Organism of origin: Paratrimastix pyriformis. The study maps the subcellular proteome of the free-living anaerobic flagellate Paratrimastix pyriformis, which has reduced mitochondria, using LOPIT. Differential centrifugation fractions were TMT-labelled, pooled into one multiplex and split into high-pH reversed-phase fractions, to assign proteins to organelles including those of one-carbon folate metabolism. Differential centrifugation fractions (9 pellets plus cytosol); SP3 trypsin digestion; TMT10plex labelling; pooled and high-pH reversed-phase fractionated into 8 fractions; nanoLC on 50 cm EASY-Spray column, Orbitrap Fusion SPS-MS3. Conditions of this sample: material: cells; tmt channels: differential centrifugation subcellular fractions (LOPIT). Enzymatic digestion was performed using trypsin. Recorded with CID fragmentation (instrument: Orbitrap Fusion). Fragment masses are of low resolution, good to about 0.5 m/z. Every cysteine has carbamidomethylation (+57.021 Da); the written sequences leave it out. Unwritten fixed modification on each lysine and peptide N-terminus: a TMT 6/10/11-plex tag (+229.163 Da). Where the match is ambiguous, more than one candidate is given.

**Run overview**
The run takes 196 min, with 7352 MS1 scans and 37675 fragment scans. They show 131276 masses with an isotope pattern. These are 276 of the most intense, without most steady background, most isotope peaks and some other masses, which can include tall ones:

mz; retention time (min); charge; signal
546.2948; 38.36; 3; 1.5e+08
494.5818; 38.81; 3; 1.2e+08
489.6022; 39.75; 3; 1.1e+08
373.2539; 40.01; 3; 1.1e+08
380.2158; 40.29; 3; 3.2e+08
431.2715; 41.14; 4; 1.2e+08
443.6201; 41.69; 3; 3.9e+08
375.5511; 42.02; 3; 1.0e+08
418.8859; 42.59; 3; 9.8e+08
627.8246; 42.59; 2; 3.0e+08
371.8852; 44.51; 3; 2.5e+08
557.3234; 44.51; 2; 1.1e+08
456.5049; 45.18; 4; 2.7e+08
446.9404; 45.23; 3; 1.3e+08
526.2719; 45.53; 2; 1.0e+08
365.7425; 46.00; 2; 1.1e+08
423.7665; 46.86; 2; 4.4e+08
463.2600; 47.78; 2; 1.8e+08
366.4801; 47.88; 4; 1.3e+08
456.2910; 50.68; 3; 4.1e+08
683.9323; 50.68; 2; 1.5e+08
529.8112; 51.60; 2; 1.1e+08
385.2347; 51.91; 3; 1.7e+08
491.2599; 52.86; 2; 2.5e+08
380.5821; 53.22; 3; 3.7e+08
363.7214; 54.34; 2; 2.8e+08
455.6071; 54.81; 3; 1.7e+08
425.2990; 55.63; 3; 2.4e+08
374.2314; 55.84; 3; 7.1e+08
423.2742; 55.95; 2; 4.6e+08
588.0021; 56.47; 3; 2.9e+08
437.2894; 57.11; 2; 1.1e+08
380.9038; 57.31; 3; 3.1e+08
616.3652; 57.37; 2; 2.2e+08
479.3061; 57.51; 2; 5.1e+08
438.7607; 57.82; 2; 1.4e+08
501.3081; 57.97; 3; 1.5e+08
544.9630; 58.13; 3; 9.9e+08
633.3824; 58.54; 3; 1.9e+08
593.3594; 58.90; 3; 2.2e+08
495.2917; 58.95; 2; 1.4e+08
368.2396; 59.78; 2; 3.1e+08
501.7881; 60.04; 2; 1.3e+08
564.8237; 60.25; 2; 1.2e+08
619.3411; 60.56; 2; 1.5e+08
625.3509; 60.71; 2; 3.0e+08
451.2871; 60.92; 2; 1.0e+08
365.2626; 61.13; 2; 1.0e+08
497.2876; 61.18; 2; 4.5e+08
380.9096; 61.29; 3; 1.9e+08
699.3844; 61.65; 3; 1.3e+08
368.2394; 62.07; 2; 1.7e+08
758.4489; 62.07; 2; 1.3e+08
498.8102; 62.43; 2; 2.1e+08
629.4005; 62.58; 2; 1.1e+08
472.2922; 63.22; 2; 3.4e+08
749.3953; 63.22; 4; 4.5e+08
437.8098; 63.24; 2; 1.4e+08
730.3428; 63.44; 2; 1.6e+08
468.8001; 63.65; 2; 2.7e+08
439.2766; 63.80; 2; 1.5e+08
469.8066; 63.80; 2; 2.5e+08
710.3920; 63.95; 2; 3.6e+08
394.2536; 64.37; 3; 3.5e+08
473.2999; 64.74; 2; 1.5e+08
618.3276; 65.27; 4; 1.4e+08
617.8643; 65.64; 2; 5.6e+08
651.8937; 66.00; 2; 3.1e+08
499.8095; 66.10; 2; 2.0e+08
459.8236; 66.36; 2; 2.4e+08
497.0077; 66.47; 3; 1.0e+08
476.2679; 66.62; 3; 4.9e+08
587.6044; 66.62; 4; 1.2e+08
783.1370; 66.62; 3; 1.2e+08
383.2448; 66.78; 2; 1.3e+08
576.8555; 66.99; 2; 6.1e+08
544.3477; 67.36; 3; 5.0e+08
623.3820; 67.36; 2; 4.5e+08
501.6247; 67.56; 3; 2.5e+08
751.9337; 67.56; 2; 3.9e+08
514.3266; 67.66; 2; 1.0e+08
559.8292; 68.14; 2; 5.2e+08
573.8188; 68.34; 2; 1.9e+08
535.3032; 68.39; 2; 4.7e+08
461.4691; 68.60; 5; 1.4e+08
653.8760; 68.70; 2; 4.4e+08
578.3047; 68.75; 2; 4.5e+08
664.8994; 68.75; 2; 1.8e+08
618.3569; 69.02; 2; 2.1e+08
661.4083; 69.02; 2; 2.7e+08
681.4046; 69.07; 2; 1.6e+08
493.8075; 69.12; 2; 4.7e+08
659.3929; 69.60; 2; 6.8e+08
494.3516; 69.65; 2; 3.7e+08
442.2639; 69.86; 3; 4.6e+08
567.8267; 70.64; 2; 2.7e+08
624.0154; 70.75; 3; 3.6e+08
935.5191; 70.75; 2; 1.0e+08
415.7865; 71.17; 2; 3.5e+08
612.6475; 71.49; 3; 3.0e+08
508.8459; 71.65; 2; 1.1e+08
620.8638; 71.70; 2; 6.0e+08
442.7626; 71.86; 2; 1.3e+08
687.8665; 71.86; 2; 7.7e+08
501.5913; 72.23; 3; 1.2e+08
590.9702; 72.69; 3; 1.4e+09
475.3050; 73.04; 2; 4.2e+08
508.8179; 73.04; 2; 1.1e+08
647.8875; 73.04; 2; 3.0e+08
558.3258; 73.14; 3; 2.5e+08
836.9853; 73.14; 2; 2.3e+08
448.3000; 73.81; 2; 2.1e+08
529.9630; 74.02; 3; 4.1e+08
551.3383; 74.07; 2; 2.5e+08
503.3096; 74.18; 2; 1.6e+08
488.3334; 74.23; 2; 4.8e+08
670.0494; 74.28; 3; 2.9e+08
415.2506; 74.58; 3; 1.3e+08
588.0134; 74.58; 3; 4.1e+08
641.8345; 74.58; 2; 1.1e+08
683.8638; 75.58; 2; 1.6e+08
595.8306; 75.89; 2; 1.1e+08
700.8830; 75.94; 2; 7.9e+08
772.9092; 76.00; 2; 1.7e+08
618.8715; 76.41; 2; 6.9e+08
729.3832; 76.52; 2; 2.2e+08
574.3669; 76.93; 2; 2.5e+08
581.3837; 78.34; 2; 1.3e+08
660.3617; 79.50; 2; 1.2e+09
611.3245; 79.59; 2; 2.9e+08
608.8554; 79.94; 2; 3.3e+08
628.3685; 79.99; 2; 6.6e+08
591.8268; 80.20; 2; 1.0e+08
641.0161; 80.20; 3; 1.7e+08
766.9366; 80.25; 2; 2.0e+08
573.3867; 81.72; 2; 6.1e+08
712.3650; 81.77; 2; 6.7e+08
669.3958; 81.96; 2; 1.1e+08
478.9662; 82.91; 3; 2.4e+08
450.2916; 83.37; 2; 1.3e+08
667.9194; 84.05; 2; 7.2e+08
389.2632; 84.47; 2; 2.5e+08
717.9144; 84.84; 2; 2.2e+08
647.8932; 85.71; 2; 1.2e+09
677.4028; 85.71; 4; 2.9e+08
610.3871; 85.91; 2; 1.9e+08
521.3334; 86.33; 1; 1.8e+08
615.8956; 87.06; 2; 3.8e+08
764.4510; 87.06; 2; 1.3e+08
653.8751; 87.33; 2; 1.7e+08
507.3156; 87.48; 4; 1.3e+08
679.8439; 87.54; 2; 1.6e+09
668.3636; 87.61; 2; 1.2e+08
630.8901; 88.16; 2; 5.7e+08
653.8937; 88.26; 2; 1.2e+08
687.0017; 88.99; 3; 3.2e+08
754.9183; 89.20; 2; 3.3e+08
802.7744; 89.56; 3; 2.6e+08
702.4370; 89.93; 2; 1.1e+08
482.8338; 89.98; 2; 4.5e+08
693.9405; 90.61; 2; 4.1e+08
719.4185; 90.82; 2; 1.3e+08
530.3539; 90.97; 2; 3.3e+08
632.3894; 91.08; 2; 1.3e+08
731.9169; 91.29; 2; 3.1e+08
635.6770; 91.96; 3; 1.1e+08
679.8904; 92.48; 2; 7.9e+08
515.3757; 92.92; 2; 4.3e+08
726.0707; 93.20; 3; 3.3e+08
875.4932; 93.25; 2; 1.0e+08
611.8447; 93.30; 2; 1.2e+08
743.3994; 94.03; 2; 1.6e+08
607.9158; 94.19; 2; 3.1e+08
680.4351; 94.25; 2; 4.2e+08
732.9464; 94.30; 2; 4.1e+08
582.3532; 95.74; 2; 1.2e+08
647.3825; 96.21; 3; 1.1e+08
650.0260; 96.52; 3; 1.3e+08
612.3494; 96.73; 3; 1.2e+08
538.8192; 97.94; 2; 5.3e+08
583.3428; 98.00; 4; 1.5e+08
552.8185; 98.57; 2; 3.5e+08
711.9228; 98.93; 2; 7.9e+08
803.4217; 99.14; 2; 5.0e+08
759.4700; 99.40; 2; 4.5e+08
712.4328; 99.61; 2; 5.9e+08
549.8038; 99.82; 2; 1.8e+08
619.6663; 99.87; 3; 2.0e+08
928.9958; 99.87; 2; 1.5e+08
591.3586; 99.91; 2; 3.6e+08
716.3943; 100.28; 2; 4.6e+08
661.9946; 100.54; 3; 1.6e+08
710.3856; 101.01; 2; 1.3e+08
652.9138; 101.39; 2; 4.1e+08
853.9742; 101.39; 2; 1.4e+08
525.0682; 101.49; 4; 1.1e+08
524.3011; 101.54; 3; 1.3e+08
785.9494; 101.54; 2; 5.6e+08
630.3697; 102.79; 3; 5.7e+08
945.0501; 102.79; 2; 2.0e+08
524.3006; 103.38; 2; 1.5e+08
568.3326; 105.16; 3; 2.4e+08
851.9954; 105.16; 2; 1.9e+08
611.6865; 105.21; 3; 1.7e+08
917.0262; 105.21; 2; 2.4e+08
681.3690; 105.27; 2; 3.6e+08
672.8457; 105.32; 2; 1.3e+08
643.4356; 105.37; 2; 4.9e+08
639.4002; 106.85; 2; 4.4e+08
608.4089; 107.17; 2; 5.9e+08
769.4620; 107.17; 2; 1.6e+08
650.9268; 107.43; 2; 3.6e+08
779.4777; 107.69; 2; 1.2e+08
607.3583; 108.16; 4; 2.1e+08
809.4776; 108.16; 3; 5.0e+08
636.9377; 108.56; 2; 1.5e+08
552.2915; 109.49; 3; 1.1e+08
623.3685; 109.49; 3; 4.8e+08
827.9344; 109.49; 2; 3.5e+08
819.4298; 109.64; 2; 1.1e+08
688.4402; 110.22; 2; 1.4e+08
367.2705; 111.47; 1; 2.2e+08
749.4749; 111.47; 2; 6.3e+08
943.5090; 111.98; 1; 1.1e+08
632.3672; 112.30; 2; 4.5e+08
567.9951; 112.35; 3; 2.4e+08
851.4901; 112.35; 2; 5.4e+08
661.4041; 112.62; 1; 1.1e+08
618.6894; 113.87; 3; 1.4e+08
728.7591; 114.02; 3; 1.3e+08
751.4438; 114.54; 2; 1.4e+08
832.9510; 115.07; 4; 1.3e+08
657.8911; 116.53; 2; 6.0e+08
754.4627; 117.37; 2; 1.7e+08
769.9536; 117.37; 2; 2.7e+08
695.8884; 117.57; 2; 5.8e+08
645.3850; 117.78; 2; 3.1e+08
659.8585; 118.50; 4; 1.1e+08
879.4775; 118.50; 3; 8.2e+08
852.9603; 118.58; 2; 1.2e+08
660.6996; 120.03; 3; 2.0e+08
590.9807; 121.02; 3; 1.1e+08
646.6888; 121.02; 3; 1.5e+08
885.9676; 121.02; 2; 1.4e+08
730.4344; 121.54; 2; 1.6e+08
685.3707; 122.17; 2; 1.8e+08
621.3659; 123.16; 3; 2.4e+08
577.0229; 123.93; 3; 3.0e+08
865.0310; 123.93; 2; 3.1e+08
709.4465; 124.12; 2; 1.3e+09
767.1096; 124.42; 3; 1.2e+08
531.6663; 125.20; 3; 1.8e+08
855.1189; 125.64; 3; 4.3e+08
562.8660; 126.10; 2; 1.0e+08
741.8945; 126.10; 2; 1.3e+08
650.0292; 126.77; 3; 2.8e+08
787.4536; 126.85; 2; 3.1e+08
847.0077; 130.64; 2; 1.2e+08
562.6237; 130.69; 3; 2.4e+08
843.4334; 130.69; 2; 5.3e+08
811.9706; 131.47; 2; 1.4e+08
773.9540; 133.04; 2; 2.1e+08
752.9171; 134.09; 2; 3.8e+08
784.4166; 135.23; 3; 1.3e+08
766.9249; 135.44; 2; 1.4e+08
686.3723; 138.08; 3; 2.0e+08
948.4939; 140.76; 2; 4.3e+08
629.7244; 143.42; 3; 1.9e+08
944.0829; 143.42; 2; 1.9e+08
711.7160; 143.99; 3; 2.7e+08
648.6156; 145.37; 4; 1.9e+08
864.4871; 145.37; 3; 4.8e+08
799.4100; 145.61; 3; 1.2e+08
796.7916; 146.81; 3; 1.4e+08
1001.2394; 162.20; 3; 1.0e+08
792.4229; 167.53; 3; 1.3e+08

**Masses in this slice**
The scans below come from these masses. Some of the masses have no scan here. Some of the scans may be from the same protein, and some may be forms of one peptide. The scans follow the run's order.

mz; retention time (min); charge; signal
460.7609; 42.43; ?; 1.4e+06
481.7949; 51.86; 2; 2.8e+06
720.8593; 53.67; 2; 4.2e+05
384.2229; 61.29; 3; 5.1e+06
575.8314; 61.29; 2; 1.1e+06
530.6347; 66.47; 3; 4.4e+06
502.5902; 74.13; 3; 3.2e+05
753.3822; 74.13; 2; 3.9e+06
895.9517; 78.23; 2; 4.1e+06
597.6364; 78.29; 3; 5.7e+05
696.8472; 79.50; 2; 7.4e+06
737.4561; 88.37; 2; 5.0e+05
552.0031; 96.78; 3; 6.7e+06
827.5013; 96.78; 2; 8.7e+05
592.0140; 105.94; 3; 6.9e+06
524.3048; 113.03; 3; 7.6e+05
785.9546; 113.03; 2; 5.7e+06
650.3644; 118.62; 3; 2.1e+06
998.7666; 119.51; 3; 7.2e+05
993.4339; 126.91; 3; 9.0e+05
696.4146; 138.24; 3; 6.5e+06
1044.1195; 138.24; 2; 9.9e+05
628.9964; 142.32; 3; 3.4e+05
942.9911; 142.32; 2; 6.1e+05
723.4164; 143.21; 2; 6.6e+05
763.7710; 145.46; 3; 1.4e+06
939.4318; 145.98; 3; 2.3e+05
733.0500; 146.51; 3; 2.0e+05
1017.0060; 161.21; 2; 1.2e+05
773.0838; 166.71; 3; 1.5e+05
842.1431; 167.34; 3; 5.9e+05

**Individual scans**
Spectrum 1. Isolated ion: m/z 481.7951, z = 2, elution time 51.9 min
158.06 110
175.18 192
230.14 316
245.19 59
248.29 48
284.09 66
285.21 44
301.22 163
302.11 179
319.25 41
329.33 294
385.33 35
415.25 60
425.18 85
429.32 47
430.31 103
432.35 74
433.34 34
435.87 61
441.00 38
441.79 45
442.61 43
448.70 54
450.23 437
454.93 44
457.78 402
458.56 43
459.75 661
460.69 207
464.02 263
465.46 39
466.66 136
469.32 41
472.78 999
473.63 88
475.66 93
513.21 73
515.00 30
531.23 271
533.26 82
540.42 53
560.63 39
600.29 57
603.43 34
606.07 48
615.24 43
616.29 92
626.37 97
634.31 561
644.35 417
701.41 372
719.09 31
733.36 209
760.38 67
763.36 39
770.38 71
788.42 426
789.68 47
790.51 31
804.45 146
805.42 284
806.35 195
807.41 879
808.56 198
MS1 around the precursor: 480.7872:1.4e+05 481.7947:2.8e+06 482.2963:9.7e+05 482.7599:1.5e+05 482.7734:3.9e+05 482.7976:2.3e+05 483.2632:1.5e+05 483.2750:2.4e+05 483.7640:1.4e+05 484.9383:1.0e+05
Explained peaks: y1-NH3 (158.06); y1 (175.18); y2-NH3 (245.19); a1 (301.22); y3-NH3 (302.11); y3 (319.25); b1 (329.33); y4-NH3 (415.25); b2 (430.31); y4 (432.35); prec-H2O++ (472.78); b3-H2O (513.21); b3 (531.23); y5 (533.26); y6-H2O (616.29); b4-H2O (626.37); y6 (634.31); b4 (644.35); b5 (701.41); b6-H2O (770.38); b6 (788.42)
Best hit: VTTLGSR
Confidence in the match: secure, 99%
Protein: Dynein heavy chain 8 (PAPYR_5947, A0ABQ8ULL9)

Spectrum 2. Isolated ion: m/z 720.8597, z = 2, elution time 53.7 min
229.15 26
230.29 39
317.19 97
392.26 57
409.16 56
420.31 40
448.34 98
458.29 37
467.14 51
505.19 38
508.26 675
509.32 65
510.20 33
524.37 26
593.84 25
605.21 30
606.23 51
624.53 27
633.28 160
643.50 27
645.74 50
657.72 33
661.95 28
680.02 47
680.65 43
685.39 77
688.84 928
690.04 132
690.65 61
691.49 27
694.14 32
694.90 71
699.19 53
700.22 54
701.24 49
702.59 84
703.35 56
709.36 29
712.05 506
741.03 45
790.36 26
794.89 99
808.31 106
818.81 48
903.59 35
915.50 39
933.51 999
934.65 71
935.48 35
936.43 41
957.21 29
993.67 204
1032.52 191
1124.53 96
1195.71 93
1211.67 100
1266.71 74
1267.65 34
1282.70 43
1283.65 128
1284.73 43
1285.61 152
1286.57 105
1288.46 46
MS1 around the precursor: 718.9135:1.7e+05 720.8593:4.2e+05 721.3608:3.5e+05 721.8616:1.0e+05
Explained peaks: y2-NH3 (229.15); b1 (317.19); y3-NH3 (392.26); y3 (409.16); a2 (420.31); b2 (448.34); b3 (505.19); y4 (508.26); y4 13C (509.32); y5-NH3 (606.23); b4 (633.28); prec-H2O++ (712.05); y7 (808.31); b7-H2O (915.50); b7 (933.51); b7 13C (934.65); y8 (936.43); y9 (993.67); b8 (1032.52); y10 (1124.53); b9 (1195.71); b10 (1266.71); b10 13C (1267.65)
Best hit: SMGQGQDVYAR
Confidence in the match: secure, 99%
Protein: Dynein heavy chain 8 (PAPYR_5947, A0ABQ8ULL9)

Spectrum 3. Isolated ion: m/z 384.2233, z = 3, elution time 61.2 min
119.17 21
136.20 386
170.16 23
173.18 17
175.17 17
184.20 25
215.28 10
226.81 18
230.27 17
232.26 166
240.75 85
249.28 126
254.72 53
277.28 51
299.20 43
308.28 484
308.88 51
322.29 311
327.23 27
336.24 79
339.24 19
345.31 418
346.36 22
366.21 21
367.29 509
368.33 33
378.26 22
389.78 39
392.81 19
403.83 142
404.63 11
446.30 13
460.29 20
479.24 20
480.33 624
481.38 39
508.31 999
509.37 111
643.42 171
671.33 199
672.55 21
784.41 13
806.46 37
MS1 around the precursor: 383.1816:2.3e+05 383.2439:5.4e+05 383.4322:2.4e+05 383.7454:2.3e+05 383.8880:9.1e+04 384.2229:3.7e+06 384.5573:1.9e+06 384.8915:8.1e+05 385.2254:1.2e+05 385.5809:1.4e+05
Explained peaks: imm Y (136.20); y1 (175.17); b1++ (184.20); y2 (232.26); b2++ (240.75); y4++ (254.72); b3++ (322.29); y5++ (336.24); y3 (345.31); b1 (367.29); b1 13C (368.33); prec-H2O+++ (378.26); b4++ (403.83); b2 (480.33); b2 13C (481.38); y4 (508.31); y4 13C (509.37); b3 (643.42); y5 (671.33); b4 (806.46)
Best hit: HLYYLGR
Confidence in the match: secure, 99%
Protein: 26S proteasome non-ATPase regulatory subunit 3 (PAPYR_5327, A0ABQ8UKQ9)

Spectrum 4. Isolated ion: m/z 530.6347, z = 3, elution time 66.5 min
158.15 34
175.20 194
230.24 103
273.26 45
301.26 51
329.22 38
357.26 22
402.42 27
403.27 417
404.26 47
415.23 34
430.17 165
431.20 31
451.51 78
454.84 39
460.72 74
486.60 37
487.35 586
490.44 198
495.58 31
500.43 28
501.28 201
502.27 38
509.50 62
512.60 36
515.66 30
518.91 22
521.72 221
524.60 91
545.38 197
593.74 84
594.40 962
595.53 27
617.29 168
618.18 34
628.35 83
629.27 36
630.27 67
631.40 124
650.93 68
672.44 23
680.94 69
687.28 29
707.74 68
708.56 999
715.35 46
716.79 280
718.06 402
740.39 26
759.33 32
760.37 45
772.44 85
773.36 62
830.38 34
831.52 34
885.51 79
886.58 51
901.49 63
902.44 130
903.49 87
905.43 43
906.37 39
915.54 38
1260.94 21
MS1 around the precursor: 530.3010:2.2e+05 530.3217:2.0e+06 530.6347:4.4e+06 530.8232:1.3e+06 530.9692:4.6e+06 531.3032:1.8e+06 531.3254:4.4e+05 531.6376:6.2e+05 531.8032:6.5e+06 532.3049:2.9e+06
Explained peaks: y1-NH3 (158.15); y1 (175.20); a1 (301.26); b1 (329.22); y3 (403.27); y3 13C (404.26); b4++ (430.17); b5++ (487.35); b3 (501.28); b3 13C (502.27); prec-H2O+++ (524.60); y7++ (545.38); b7++ (594.40); y5 (617.29); y5 13C (618.18); y9++ (631.40); b8++ (650.93); b9++ (708.56)
Best hit: VGDKDVDLDR
Confidence in the match: probable, 95%
Protein: Dynein heavy chain 8 (PAPYR_5947, A0ABQ8ULL9)

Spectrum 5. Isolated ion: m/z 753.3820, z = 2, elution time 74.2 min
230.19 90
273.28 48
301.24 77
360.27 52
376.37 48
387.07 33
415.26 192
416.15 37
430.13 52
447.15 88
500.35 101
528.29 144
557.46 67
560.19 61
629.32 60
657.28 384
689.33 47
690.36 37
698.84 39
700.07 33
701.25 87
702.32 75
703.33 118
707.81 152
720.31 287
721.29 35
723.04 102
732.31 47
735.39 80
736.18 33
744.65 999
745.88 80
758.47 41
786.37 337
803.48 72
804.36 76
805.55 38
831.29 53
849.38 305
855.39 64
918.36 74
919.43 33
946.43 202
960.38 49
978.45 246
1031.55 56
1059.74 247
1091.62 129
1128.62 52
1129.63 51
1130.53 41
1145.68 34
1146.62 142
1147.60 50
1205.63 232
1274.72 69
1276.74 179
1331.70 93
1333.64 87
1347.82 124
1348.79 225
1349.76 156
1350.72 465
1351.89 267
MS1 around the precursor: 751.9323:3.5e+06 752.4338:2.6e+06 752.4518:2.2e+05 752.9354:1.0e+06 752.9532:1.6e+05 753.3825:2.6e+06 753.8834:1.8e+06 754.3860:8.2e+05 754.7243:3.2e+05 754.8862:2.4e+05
Explained peaks: a1 (273.28); b1 (301.24); y3 (360.27); b2 (415.26); b2 13C (416.15); y4-NH3 (430.13); y4 (447.15); a3 (500.35); b3 (528.29); y5 (560.19); a4 (629.32); b4 (657.28); y6-NH3 (703.33); y6 (720.31); y6 13C (721.29); prec-H2O++ (744.65); a5 (758.47); b5 (786.37); y7-H2O (831.29); y7 (849.38); b6 (946.43); y8-H2O (960.38); y8 (978.45); a7 (1031.55); y9 (1091.62); b8-H2O (1128.62); b8 (1146.62); b8 13C (1147.60); y10 (1205.63); b9 (1274.72); b10 (1331.70)
Best hit: ANLEECLSQGR
Confidence in the match: secure, 99%
Protein: Dynein heavy chain 8 (PAPYR_5947, A0ABQ8ULL9)

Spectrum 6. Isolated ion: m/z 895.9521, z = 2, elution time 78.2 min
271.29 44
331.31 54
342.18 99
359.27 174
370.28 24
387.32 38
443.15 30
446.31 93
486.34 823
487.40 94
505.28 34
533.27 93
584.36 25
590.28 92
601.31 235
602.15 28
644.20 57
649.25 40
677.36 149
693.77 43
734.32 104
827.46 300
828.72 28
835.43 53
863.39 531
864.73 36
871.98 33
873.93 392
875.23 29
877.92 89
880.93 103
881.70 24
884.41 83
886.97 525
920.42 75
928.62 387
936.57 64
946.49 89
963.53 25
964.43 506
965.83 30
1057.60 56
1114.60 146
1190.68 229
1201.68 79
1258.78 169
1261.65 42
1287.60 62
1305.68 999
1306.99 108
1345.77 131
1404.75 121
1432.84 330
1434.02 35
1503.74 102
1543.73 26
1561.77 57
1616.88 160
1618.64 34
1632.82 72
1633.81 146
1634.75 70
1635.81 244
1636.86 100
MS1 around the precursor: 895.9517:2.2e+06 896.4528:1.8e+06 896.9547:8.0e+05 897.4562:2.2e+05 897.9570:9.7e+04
Explained peaks: y2-NH3 (271.29); a1 (331.31); b1 (359.27); y3-NH3 (370.28); y3 (387.32); b2 (446.31); y4 (486.34); y4 13C (487.40); a3 (505.28); b3 (533.27); y5-NH3 (584.36); b4 (590.28); y5 or y11++ (601.31); a5 (649.25); b5 (677.36); b6 (734.32); y7 (827.46); a7 (835.43); b7 (863.39); prec-H2O++ (886.97); y8 (928.62); a8 (936.57); b8-H2O (946.49); b8 (964.43); y9 (1057.60); y10 (1114.60); b10 (1190.68); y11 (1201.68); y12 (1258.78); b11-H2O (1287.60); b11 (1305.68); y13 (1345.77); b12 (1404.75); y14 (1432.84); y14 13C (1434.02); b13 (1503.74); b14 (1616.88)
Best hit: ESSGSGETPEDVVLR
Confidence in the match: secure, 99%
Protein: Dynein heavy chain 8 (PAPYR_5947, A0ABQ8ULL9)

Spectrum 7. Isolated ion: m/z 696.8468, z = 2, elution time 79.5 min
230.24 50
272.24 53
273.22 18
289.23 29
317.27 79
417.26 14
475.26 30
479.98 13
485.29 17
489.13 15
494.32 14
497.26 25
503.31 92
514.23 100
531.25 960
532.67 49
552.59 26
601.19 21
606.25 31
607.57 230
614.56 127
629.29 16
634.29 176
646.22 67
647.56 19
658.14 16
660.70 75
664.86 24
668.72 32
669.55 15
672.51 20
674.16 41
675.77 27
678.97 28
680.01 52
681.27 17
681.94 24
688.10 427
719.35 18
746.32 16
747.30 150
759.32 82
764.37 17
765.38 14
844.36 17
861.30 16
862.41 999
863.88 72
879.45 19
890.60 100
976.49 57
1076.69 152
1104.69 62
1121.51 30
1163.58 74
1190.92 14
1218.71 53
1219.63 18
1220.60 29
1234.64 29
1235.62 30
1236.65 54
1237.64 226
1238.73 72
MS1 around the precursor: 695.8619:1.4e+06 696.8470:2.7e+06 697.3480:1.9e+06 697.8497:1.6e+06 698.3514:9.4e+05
Explained peaks: y2-NH3 (272.24); b1 (317.27); y3 (417.26); a2 (475.26); b2 (503.31); y4-NH3 (514.23); y4 (531.25); a3 (606.25); b3 (634.29); y5 (646.22); prec-H2O++ (688.10); b4 (747.30); y6 (759.32); b5 (862.41); y7 (890.60); b6 (976.49); y8 (1076.69); b7 (1104.69); b8 (1218.71); b8 13C (1219.63)
Best hit: SWMLDNQNR
Confidence in the match: secure, 99%
Protein: 26S proteasome non-ATPase regulatory subunit 3 (PAPYR_5327, A0ABQ8UKQ9)

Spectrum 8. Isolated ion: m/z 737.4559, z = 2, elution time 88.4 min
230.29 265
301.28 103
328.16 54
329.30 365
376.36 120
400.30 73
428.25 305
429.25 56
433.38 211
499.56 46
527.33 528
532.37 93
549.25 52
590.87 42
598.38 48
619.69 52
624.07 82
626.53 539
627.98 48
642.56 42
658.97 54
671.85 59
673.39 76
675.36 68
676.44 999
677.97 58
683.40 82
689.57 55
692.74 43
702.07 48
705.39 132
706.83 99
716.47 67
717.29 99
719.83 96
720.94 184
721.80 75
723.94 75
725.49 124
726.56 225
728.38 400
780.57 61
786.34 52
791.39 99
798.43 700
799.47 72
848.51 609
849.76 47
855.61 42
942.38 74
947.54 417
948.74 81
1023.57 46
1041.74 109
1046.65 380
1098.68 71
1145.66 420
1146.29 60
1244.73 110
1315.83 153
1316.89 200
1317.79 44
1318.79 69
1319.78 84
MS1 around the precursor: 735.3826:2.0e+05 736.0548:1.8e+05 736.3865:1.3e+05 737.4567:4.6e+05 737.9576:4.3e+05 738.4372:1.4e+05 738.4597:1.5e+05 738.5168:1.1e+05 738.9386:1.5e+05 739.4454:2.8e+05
Explained peaks: a1 (301.28); b1 (329.30); y1 (376.36); a2 (400.30); b2 (428.25); b2 13C (429.25); y2 (433.38); a3 (499.56); b3 (527.33); y3 (532.37); a4 (598.38); b4 (626.53); y5 (676.44); b5 (683.40); prec-H2O++ (728.38); b6-H2O (780.57); y6 (791.39); b6 (798.43); b6 13C (799.47); y7 (848.51); b7 (855.61); b8 (942.38); y8 (947.54); y8 13C (948.74); b9-H2O (1023.57); b9 (1041.74); y9 (1046.65); b10 (1098.68); y10 (1145.66)
Best hit: VVVVGN(deam)GSVGK
Confidence in the match: secure, 99%
Protein: Ras-related protein Rab-23 (PAPYR_172, A0ABQ8UZG0)

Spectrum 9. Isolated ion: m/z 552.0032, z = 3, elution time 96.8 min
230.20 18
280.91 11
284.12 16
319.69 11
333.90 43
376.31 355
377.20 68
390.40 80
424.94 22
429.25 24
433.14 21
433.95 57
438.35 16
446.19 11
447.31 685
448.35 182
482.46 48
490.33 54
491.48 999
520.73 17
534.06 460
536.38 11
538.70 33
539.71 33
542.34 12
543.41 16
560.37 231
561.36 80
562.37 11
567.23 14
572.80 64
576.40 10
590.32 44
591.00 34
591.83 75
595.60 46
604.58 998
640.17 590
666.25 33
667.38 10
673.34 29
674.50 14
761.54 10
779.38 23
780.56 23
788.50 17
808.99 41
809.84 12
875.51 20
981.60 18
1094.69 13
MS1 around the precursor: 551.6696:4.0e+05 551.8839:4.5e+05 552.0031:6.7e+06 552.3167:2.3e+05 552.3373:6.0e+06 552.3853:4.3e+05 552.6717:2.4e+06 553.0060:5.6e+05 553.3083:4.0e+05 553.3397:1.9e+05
Explained peaks: b4++ (333.90); y1 (376.31); y1 13C (377.20); b5++ (390.40); b6-H2O++ (424.94); b6++ (433.95); y2 (447.31); y2 13C (448.35); b7-H2O++ (482.46); b7++ (491.48); y3 (560.37); y3 13C (561.36); b9++ (604.58); b10++ (640.17); b4 (666.25); b4 13C (667.38); y4 (673.34); y4 13C (674.50); b5 (779.38); y5 (788.50); y6 (875.51)
Best hit: AHEVISDLIAK
Confidence in the match: secure, 99%
Protein: 26S proteasome non-ATPase regulatory subunit 3 (PAPYR_5327, A0ABQ8UKQ9)

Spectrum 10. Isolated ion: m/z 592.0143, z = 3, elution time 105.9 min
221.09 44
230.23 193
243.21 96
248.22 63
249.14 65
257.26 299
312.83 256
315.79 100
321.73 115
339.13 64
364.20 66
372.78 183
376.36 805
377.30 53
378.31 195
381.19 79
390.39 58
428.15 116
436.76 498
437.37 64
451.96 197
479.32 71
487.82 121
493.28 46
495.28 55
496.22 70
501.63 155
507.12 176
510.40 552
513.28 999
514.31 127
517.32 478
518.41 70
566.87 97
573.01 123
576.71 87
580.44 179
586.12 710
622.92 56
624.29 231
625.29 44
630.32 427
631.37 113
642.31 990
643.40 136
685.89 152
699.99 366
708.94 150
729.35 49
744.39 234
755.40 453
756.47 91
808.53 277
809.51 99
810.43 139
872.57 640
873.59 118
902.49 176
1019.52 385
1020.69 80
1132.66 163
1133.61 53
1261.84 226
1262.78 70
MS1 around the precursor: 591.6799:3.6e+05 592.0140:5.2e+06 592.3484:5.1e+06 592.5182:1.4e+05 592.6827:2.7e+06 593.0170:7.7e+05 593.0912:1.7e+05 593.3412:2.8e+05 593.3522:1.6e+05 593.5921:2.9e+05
Explained peaks: y2++ (257.26); b4++ (315.79); y3++ (321.73); b5++ (372.78); y1 (376.36); y1 13C (377.30); y4++ (378.31); b6++ (436.76); y5++ (451.96); y2-H2O (495.28); y2-NH3 (496.22); b7++ (510.40); y2 (513.28); y2 13C (514.31); b3 (517.32); b3 13C (518.41); b8++ (566.87); y7++ (573.01); prec-H2O+++ (586.12); y3-H2O (624.29); b4 (630.32); y3 (642.31); y3 13C (643.40); y9++ (685.89); b10++ (699.99); y10++ (729.35); b5 (744.39); y4 (755.40); y4 13C (756.47); b6 (872.57); b6 13C (873.59); y5 (902.49); b7 (1019.52); b7 13C (1020.69); b8 (1132.66); b8 13C (1133.61)
Best hit: SSLLNQFIEHK
Confidence in the match: secure, 99%
Protein: Ras-related protein Rab-14 (PAPYR_848, A0ABQ8UUY7)

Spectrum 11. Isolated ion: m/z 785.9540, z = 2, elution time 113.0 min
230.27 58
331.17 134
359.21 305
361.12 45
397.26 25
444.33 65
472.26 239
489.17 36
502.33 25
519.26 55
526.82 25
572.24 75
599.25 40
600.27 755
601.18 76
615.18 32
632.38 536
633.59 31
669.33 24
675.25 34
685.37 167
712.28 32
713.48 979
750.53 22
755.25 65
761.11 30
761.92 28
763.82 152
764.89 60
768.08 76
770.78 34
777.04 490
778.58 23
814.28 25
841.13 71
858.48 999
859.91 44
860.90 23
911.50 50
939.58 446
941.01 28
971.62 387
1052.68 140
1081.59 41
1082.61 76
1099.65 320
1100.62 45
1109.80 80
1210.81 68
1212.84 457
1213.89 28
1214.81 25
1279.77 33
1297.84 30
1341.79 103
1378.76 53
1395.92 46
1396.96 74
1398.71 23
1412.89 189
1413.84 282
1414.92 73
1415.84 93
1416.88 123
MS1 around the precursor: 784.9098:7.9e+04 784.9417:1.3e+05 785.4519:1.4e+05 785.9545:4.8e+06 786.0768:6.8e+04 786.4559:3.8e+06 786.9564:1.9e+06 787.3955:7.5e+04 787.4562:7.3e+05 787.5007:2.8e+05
Explained peaks: a1 (331.17); b1 (359.21); y3 (361.12); b2 (472.26); y5-NH3 (502.33); y5 (519.26); b3 (600.27); b3 13C (601.18); y6 (632.38); a4 (685.37); b4 (713.48); prec-H2O++ (777.04); y8 (858.48); b6 (939.58); y9 (971.62); b7 (1052.68); y10-H2O (1081.59); y10-NH3 (1082.61); y10 (1099.65); y10 13C (1100.62); b8 (1109.80); b9 (1210.81); y11 (1212.84); y11 13C (1213.89); b10-H2O (1279.77); b10 (1297.84); b11-H2O (1378.76); b11 (1396.96)
Best hit: ELQLPELGTSVR
Confidence in the match: secure, 99%
Protein: Ras-related protein Rab-23 (PAPYR_172, A0ABQ8UZG0)

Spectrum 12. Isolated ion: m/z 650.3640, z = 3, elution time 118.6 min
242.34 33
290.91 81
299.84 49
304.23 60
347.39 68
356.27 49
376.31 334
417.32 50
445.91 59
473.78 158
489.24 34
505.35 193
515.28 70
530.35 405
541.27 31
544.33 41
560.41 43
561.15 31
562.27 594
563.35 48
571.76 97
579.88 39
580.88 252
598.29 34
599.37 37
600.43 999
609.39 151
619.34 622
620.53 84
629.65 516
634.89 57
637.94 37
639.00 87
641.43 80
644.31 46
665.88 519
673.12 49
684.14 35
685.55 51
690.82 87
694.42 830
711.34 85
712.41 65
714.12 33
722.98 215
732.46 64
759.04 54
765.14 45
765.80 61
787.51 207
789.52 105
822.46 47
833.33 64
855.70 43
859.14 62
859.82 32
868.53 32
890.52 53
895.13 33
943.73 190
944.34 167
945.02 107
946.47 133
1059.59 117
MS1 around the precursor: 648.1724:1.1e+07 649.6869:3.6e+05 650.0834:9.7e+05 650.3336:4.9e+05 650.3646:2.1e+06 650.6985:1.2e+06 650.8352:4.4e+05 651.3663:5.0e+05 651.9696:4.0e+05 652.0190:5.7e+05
Explained peaks: y1 (376.31); y7++ (445.91); b7++ (473.78); y2 (505.35); b8++ (530.35); y3-H2O (544.33); y3 (562.27); y3 13C (563.35); b9-H2O++ (571.76); b9++ (580.88); b10-H2O++ (600.43); b10++ (609.39); y4 (619.34); y4 13C (620.53); b11++ (665.88); b12++ (694.42); b13++ (722.98); y5 (732.46); b14++ (787.51); y6 (789.52); b6 (833.33); y7 (890.52); b7 (946.47); b8 (1059.59)
Best hit: MESANALITGLGGEK
Confidence in the match: secure, 99%
Protein: Dynein heavy chain 8 (PAPYR_5947, A0ABQ8ULL9)

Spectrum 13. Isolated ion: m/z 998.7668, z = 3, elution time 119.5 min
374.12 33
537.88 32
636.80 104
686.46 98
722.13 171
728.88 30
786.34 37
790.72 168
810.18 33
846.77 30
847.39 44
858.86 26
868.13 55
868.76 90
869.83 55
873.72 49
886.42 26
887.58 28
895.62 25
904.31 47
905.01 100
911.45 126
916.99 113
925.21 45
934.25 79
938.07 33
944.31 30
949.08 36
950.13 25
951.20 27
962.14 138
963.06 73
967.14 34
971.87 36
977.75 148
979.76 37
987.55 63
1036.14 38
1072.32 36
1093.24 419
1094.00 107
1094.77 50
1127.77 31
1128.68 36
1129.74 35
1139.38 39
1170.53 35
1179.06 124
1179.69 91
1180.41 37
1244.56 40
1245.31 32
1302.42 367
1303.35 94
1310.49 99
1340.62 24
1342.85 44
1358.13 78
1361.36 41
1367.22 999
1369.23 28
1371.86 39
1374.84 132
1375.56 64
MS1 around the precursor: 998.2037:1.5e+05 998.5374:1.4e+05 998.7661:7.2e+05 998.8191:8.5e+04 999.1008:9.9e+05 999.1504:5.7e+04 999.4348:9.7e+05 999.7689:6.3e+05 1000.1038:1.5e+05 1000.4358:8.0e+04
Explained peaks: b8++ (636.80); b9++ (686.46); b10++ (722.13); b11++ (790.72); y7 (810.18); b5 (886.42); b21+++ (916.99); y8 (925.21); b14++ (962.14); y9 (1072.32); b16++ (1093.24); b18++ (1179.06); y11 (1302.42); y11 13C (1303.35); b20++ (1310.49); b9 (1371.86); b21++ (1374.84)
Best hit: EREELEQEVAHLDDFDGDM(ox)DEPM
Confidence in the match: uncertain, 55%
Competing matches: EREELEQEVAHLDDFDGDMDEPM(ox), uncertain, 45%
The site of the modification is ambiguous.
Protein: 26S proteasome non-ATPase regulatory subunit 3 (PAPYR_5327, A0ABQ8UKQ9)

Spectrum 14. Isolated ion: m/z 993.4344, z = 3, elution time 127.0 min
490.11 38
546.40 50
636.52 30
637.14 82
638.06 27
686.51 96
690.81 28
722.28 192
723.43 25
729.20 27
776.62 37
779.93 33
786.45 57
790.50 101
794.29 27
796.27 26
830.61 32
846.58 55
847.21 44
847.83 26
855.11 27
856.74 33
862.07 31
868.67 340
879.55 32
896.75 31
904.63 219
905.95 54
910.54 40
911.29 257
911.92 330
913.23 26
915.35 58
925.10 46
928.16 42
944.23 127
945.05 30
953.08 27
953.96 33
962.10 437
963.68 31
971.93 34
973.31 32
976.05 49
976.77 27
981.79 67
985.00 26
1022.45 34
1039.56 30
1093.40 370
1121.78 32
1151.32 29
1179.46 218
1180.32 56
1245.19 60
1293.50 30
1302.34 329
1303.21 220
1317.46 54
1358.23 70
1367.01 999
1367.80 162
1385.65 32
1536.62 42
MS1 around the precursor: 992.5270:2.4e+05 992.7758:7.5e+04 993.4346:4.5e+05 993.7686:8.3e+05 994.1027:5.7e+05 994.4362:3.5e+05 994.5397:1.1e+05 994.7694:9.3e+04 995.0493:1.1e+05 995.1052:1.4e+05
Explained peaks: b8++ (637.14); b9++ (686.51); b10++ (722.28); b11++ (790.50); y7 (794.29); b20+++ (868.67); b13++ (904.63); b22+++ (944.23); b14++ (962.10); b16++ (1093.40); b18++ (1179.46); b20++ (1302.34); b21++ (1367.01); y13 (1536.62)
Best hit: EREELEQEVAHLDDFDGDMDEPM
Confidence in the match: secure, 99%
Protein: 26S proteasome non-ATPase regulatory subunit 3 (PAPYR_5327, A0ABQ8UKQ9)

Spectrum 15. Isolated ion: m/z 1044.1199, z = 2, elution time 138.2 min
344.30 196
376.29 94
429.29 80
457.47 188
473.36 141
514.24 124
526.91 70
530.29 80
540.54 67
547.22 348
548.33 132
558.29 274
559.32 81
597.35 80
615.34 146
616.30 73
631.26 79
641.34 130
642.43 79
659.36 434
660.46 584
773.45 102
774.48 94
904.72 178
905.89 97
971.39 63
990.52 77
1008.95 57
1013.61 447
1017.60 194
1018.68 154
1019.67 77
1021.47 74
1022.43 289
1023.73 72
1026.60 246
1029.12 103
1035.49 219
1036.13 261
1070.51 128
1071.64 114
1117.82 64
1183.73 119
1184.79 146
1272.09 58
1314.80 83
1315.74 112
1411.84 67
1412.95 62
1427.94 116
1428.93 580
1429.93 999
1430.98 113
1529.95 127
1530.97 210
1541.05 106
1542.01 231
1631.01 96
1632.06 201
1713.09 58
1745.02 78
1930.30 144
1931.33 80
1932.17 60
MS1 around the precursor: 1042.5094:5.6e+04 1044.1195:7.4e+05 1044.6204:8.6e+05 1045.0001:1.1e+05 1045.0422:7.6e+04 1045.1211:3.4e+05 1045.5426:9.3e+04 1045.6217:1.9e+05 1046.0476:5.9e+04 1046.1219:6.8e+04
Explained peaks: b1 (344.30); y1 (376.29); a2 (429.29); b2 (457.47); y2-NH3 (473.36); b3-H2O (540.54); y3 (547.22); y3 13C (548.33); b3 (558.29); b3 13C (559.32); a4 (631.26); b4-H2O (641.34); b4 (659.36); y4 (660.46); y5 (773.45); y6 (904.72); y6 13C (905.89); b7 (971.39); y7 (1017.60); y7 13C (1018.68); prec-H2O++ (1035.49); b8 (1070.51); b9 (1183.73); b10 (1314.80); y11-NH3 (1411.84); y11-NH3 13C (1412.95); b11 (1427.94); y11 (1428.93); y12 (1529.95); b12 (1541.05); y13 (1631.01)
Best hit: NLTTPNTVIMLIGNK
Confidence in the match: secure, 99%
Protein: Ras-related protein Rab-14 (PAPYR_848, A0ABQ8UUY7)

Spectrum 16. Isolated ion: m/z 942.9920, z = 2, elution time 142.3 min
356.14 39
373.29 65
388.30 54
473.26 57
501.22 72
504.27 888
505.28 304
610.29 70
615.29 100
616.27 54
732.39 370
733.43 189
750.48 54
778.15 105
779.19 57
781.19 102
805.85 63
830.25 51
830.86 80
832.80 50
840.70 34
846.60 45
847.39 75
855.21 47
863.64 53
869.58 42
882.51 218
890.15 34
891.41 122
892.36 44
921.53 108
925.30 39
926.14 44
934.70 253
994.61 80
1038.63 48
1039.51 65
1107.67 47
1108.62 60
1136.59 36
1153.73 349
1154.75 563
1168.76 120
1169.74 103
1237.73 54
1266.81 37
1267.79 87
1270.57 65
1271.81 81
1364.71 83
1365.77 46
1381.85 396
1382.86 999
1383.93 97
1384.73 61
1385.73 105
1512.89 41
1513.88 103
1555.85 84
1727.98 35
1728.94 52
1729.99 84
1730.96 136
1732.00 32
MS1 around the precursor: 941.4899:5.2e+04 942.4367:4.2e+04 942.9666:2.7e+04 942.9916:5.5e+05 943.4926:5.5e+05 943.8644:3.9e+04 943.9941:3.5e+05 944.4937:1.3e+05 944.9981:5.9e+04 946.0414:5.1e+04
Explained peaks: y3-NH3 (356.14); y3 (373.29); b2 (388.30); a3 (473.26); b3 (501.22); y4 (504.27); y4 13C (505.28); b4 (615.29); b4 13C (616.27); y6 (732.39); y6 13C (733.43); a5 (750.48); y13++ or b5 (778.15); y7-NH3 (830.25); y7 (847.39); a6 (863.64); b6 (891.41); b6 13C (892.36); y8 (994.61); b7 (1038.63); y9 (1107.67); b8-NH3 (1136.59); b8 (1153.73); b9 (1266.81); y10 (1270.57); b10-NH3 (1364.71); b10-NH3 13C (1365.77); b10 (1381.85); b11 (1512.89)
Best hit: TGLNYIFDIDMPTR
Confidence in the match: secure, 99%
Protein: Dynein heavy chain 8 (PAPYR_5947, A0ABQ8ULL9)

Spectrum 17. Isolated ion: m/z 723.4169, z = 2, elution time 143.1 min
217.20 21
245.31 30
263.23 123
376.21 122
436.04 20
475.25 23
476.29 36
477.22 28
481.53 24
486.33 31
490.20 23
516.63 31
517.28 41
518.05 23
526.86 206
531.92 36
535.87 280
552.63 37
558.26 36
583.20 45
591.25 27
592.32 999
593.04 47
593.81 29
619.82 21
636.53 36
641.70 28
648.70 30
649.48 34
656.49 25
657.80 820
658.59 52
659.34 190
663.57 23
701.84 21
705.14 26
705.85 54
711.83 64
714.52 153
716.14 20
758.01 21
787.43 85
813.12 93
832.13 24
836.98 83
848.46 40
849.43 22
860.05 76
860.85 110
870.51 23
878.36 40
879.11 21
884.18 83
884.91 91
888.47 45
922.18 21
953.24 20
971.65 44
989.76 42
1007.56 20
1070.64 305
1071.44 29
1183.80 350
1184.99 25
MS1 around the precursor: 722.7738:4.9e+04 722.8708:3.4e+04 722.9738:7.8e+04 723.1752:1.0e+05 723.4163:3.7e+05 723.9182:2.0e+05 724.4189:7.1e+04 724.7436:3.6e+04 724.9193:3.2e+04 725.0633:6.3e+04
Against scan 15, the neutral mass is about 641.41 Da lighter. Recurring here: that scan's b4, b8 and b9. Shifted by that mass: that scan's y6 to 263.23 (y2 here), y7 to 376.21 (y3 here), y11 to 787.43 (y7 here), y12 to 888.47 (y8 here).
Explained peaks: y2 (263.23); y3 (376.21); y4 (475.25); b4 (659.34); prec-H2O++ (714.52); y7 (787.43); y8 (888.47); b8 (1070.64); b8 13C (1071.44); b9 (1183.80); b9 13C (1184.99)
Best hit: NLTTPNTVIML
Confidence in the match: secure, 99%
Protein: Ras-related protein Rab-14 (PAPYR_848, A0ABQ8UUY7)

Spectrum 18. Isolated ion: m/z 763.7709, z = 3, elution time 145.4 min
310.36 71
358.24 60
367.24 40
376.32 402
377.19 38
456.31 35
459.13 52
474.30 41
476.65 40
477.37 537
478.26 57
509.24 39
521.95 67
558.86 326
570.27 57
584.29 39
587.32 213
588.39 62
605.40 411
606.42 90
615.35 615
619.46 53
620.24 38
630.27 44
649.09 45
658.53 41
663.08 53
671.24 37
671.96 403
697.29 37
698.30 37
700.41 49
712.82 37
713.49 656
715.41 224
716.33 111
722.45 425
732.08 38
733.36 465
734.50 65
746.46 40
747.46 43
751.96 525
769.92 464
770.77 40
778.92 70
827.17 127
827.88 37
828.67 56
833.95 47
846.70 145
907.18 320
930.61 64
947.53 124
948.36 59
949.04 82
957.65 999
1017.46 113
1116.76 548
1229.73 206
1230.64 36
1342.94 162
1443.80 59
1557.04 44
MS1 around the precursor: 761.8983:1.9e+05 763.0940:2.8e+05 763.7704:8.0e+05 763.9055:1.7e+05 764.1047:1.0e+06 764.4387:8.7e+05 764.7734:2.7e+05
Explained peaks: y4++ (367.24); y1 (376.32); y1 13C (377.19); y6++ (474.30); y2 (477.37); y2 13C (478.26); b8++ (558.86); y8++ or y3-H2O (587.32); y3 (605.40); y3 13C (606.42); b9++ (615.35); b4 (658.53); b10-H2O++ (663.08); b10++ (671.96); b11-H2O++ (713.49); y4-H2O (715.41); y4-H2O 13C (716.33); b11++ (722.45); y4 (733.36); y4 13C (734.50); b12-H2O++ (769.92); b12++ (778.92); y5-H2O (828.67); y5 (846.70); b14++ (907.18); y6 (947.53); y6 13C (948.36); b15++ (957.65); b7 (1017.46); b8 (1116.76); b9 (1229.73); b9 13C (1230.64); b10 (1342.94); b11 (1443.80); b12 (1557.04)
Best hit: SLLDDDEVILTLQQTK
Confidence in the match: secure, 99%
Protein: Dynein heavy chain 8 (PAPYR_5947, A0ABQ8ULL9)

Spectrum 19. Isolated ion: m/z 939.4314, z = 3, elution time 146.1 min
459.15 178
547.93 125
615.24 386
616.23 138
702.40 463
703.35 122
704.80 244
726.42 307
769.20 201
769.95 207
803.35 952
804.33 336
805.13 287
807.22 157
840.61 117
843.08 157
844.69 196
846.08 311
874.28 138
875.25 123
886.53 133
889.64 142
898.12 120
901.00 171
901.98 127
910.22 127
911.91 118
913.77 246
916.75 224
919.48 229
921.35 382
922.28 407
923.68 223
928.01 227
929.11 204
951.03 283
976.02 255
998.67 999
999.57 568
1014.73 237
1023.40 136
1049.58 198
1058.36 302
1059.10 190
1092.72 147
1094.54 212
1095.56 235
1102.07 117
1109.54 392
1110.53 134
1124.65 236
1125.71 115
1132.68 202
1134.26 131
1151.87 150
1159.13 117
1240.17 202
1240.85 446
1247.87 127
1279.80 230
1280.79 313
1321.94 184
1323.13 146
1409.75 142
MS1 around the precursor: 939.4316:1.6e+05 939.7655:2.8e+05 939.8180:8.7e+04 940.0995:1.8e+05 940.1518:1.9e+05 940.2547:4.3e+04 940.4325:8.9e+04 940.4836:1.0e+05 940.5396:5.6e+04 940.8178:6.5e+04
Explained peaks: y4 (615.24); y4 13C (616.23); y5 (702.40); y5 13C (703.35); y11++ or b10++ (704.80); y12++ or b11++ (769.20); y6 (803.35); y6 13C (804.33); b12++ (843.08); b5 (922.28); b14++ (951.03); b15-H2O++ (998.67); b6 (1023.40); b16++ (1058.36); b17-H2O++ (1092.72); b7 (1094.54); y9 (1132.68); b19++ (1240.17); y10 or b9 (1279.80); b20++ (1321.94)
Best hit: MM(ox)LWDTAGQEEFDTITSNYYR
Confidence in the match: favoured, 65%
Competing matches: M(ox)MLWDTAGQEEFDTITSNYYR, outside chance, 35%
The site of the modification is ambiguous.
Protein: Ras-related protein Rab-23 (PAPYR_172, A0ABQ8UZG0)

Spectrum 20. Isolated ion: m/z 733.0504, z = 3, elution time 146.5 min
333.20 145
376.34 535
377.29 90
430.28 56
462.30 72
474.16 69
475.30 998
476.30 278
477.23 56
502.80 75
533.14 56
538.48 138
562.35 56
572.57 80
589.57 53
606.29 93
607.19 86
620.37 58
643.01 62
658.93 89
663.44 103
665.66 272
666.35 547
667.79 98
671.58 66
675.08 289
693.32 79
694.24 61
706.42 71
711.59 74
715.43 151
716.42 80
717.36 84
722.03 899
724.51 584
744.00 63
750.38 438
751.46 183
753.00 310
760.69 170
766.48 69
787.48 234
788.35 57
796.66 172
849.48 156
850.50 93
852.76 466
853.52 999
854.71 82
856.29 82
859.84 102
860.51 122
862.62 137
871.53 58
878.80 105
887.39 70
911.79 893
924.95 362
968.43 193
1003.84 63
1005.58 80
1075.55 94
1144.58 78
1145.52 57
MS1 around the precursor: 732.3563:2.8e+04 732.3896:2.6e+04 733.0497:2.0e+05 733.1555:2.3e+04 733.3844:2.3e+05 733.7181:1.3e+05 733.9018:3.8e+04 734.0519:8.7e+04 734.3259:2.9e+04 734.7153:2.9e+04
Explained peaks: y1 (376.34); y1 13C (377.29); y2 (475.30); y2 13C (476.30); b8++ (502.80); b9++ (538.48); y3 (606.29); b11++ (675.08); y4 (693.32); b12-H2O++ (715.43); b12++ (724.51); b13-H2O++ (744.00); y5 (750.38); y5 13C (751.46); b13++ (753.00); b14-H2O++ (787.48); b14++ (796.66); y6 (849.48); y6 13C (850.50); b15-H2O++ (852.76); b16++ (911.79); b9 (1075.55); b10-H2O (1144.58)
Best hit: ACGNMAGLASWVGSMVK
Confidence in the match: probable, 90%
Protein: Dynein heavy chain 8 (PAPYR_5947, A0ABQ8ULL9)

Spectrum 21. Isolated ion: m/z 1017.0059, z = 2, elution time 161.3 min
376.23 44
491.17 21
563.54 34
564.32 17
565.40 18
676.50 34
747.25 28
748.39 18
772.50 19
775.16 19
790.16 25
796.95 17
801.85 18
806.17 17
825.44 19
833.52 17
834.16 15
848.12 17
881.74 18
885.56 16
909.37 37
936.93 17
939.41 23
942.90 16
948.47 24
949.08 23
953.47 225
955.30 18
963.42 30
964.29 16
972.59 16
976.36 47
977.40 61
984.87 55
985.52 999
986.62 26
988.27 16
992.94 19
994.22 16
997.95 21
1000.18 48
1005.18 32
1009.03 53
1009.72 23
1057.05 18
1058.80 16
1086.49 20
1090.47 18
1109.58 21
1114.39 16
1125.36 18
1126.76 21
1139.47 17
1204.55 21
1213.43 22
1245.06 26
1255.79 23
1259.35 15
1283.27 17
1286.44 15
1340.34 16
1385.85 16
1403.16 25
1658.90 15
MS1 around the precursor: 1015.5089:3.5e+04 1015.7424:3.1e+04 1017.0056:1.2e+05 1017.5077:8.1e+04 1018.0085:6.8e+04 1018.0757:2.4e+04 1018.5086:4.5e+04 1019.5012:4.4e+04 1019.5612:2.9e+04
Explained peaks: nothing assigned
Best hit: no reliable match

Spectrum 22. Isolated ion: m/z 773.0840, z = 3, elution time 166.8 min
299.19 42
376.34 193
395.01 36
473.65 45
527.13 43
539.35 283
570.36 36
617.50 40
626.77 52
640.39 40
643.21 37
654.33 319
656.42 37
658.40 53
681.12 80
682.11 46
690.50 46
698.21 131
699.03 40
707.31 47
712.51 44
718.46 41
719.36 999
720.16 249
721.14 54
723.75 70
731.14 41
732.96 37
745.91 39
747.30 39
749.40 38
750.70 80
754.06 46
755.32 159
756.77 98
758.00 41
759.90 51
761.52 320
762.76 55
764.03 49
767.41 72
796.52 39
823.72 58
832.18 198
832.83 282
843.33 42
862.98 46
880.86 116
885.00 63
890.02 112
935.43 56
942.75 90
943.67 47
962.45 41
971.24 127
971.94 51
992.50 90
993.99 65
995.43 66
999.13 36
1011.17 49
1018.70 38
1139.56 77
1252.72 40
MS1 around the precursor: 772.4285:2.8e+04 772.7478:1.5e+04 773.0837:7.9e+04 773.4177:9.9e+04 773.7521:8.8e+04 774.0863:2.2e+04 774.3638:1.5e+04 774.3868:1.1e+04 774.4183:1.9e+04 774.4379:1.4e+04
Explained peaks: y1 (376.34); y2 (539.35); b8++ (570.36); y3 (654.33); b11++ (719.36); b4 (749.40); b13++ (832.83); b14-H2O++ (880.86); b14++ (890.02); b6 (935.43); b7 (992.50); b8 (1139.56); b9 (1252.72)
Best hit: LM(ox)MQDAGFLNALLDYK
Confidence in the match: uncertain, 55%
Competing matches: LMM(ox)QDAGFLNALLDYK, uncertain, 45%
The site of the modification is ambiguous.
Protein: Dynein heavy chain 8 (PAPYR_5947, A0ABQ8ULL9)

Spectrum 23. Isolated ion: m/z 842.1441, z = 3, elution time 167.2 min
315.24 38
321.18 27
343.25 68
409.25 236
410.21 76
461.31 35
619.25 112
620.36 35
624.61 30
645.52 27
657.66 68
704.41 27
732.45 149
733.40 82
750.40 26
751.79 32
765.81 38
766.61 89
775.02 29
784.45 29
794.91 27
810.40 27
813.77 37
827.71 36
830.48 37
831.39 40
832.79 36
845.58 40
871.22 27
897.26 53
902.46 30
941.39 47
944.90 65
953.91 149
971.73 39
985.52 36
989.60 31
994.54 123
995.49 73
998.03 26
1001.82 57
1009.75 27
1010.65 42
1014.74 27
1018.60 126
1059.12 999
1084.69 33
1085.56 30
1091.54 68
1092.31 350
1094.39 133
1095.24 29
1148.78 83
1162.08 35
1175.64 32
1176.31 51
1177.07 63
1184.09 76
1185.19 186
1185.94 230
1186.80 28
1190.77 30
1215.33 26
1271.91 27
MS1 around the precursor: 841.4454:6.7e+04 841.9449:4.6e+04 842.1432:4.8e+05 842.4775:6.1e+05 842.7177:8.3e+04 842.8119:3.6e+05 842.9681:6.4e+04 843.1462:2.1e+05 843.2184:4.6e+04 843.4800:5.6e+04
Explained peaks: a1 (315.24); y2-NH3 (321.18); b1 (343.25); y3 (409.25); y3 13C (410.21); b3 or y5-H2O (619.25); b4 (732.45); b4 13C (733.40); y6 (784.45); b5 (845.58); b6 (902.46); y17++ (953.91); b7 (989.60); y8 (994.54); y8 13C (995.49); b8-H2O (1084.69); y19++ (1091.54); b18++ (1094.39); b19++ (1175.64)
Best hit: IFELIGSLSANRPLFLDAYR
Confidence in the match: secure, 99%
Protein: 26S proteasome non-ATPase regulatory subunit 3 (PAPYR_5327, A0ABQ8UKQ9)

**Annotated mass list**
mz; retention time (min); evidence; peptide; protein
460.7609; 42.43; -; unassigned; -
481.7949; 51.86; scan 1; VTTLGSR; Dynein heavy chain 8 (A0ABQ8ULL9)
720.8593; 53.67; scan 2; SMGQGQDVYAR; Dynein heavy chain 8 (A0ABQ8ULL9)
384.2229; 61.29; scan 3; HLYYLGR; 26S proteasome non-ATPase regulatory subunit 3 (A0ABQ8UKQ9)
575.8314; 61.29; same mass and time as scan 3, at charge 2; HLYYLGR; 26S proteasome non-ATPase regulatory subunit 3 (A0ABQ8UKQ9)
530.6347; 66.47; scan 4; VGDKDVDLDR; Dynein heavy chain 8 (A0ABQ8ULL9)
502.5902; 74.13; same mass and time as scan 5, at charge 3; ANLEECLSQGR; Dynein heavy chain 8 (A0ABQ8ULL9)
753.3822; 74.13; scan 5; ANLEECLSQGR; Dynein heavy chain 8 (A0ABQ8ULL9)
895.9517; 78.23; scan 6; ESSGSGETPEDVVLR; Dynein heavy chain 8 (A0ABQ8ULL9)
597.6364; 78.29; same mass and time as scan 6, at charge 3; ESSGSGETPEDVVLR; Dynein heavy chain 8 (A0ABQ8ULL9)
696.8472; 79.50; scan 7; SWMLDNQNR; 26S proteasome non-ATPase regulatory subunit 3 (A0ABQ8UKQ9)
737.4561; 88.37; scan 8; VVVVGN(deam)GSVGK; Ras-related protein Rab-23 (A0ABQ8UZG0)
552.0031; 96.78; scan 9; AHEVISDLIAK; 26S proteasome non-ATPase regulatory subunit 3 (A0ABQ8UKQ9)
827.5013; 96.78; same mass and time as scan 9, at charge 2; AHEVISDLIAK; 26S proteasome non-ATPase regulatory subunit 3 (A0ABQ8UKQ9)
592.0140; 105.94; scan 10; SSLLNQFIEHK; Ras-related protein Rab-14 (A0ABQ8UUY7)
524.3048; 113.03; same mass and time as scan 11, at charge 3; ELQLPELGTSVR; Ras-related protein Rab-23 (A0ABQ8UZG0)
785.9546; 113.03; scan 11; ELQLPELGTSVR; Ras-related protein Rab-23 (A0ABQ8UZG0)
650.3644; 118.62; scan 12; MESANALITGLGGEK; Dynein heavy chain 8 (A0ABQ8ULL9)
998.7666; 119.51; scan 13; EREELEQEVAHLDDFDGDM(ox)DEPM (site uncertain); 26S proteasome non-ATPase regulatory subunit 3 (A0ABQ8UKQ9)
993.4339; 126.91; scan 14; EREELEQEVAHLDDFDGDMDEPM; 26S proteasome non-ATPase regulatory subunit 3 (A0ABQ8UKQ9)
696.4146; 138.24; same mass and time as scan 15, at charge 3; NLTTPNTVIMLIGNK; Ras-related protein Rab-14 (A0ABQ8UUY7)
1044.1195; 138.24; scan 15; NLTTPNTVIMLIGNK; Ras-related protein Rab-14 (A0ABQ8UUY7)
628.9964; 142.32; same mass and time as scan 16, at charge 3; TGLNYIFDIDMPTR; Dynein heavy chain 8 (A0ABQ8ULL9)
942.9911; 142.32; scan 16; TGLNYIFDIDMPTR; Dynein heavy chain 8 (A0ABQ8ULL9)
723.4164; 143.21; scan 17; NLTTPNTVIML; Ras-related protein Rab-14 (A0ABQ8UUY7)
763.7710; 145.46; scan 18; SLLDDDEVILTLQQTK; Dynein heavy chain 8 (A0ABQ8ULL9)
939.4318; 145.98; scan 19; MM(ox)LWDTAGQEEFDTITSNYYR (site uncertain); Ras-related protein Rab-23 (A0ABQ8UZG0)
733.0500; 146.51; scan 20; ACGNMAGLASWVGSMVK; Dynein heavy chain 8 (A0ABQ8ULL9)
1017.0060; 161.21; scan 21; unassigned; -
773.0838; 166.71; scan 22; LM(ox)MQDAGFLNALLDYK (site uncertain); Dynein heavy chain 8 (A0ABQ8ULL9)
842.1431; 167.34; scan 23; IFELIGSLSANRPLFLDAYR; 26S proteasome non-ATPase regulatory subunit 3 (A0ABQ8UKQ9)

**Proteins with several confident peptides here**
- Scans 1, 2, 4, 5, 6, 12, 16, 18, 20 and 22: 10 peptides of Dynein heavy chain 8 (PAPYR_5947, A0ABQ8ULL9). These scans cover residues 2922-2937, 2966-2982, 3053-3067, 3243-3249, 3253-3263, 3298-3307, 3393-3408, 3698-3708, 3974-3988 and 4224-4237 of its 4255 residues.
- Scans 3, 7, 9, 13, 14 and 23: 5 peptides of 26S proteasome non-ATPase regulatory subunit 3 (PAPYR_5327, A0ABQ8UKQ9). These scans cover residues 188-198, 224-243, 264-272, 295-301 and 475-497 of its 497 residues.
- Scans 8, 11 and 19: 3 peptides of Ras-related protein Rab-23 (PAPYR_172, A0ABQ8UZG0). These scans cover residues 14-24 and 52-84 of its 246 residues.
- Scans 10, 15 and 17: 3 peptides of Ras-related protein Rab-14 (PAPYR_848, A0ABQ8UUY7). These scans cover residues 25-35 and 111-125 of its 217 residues.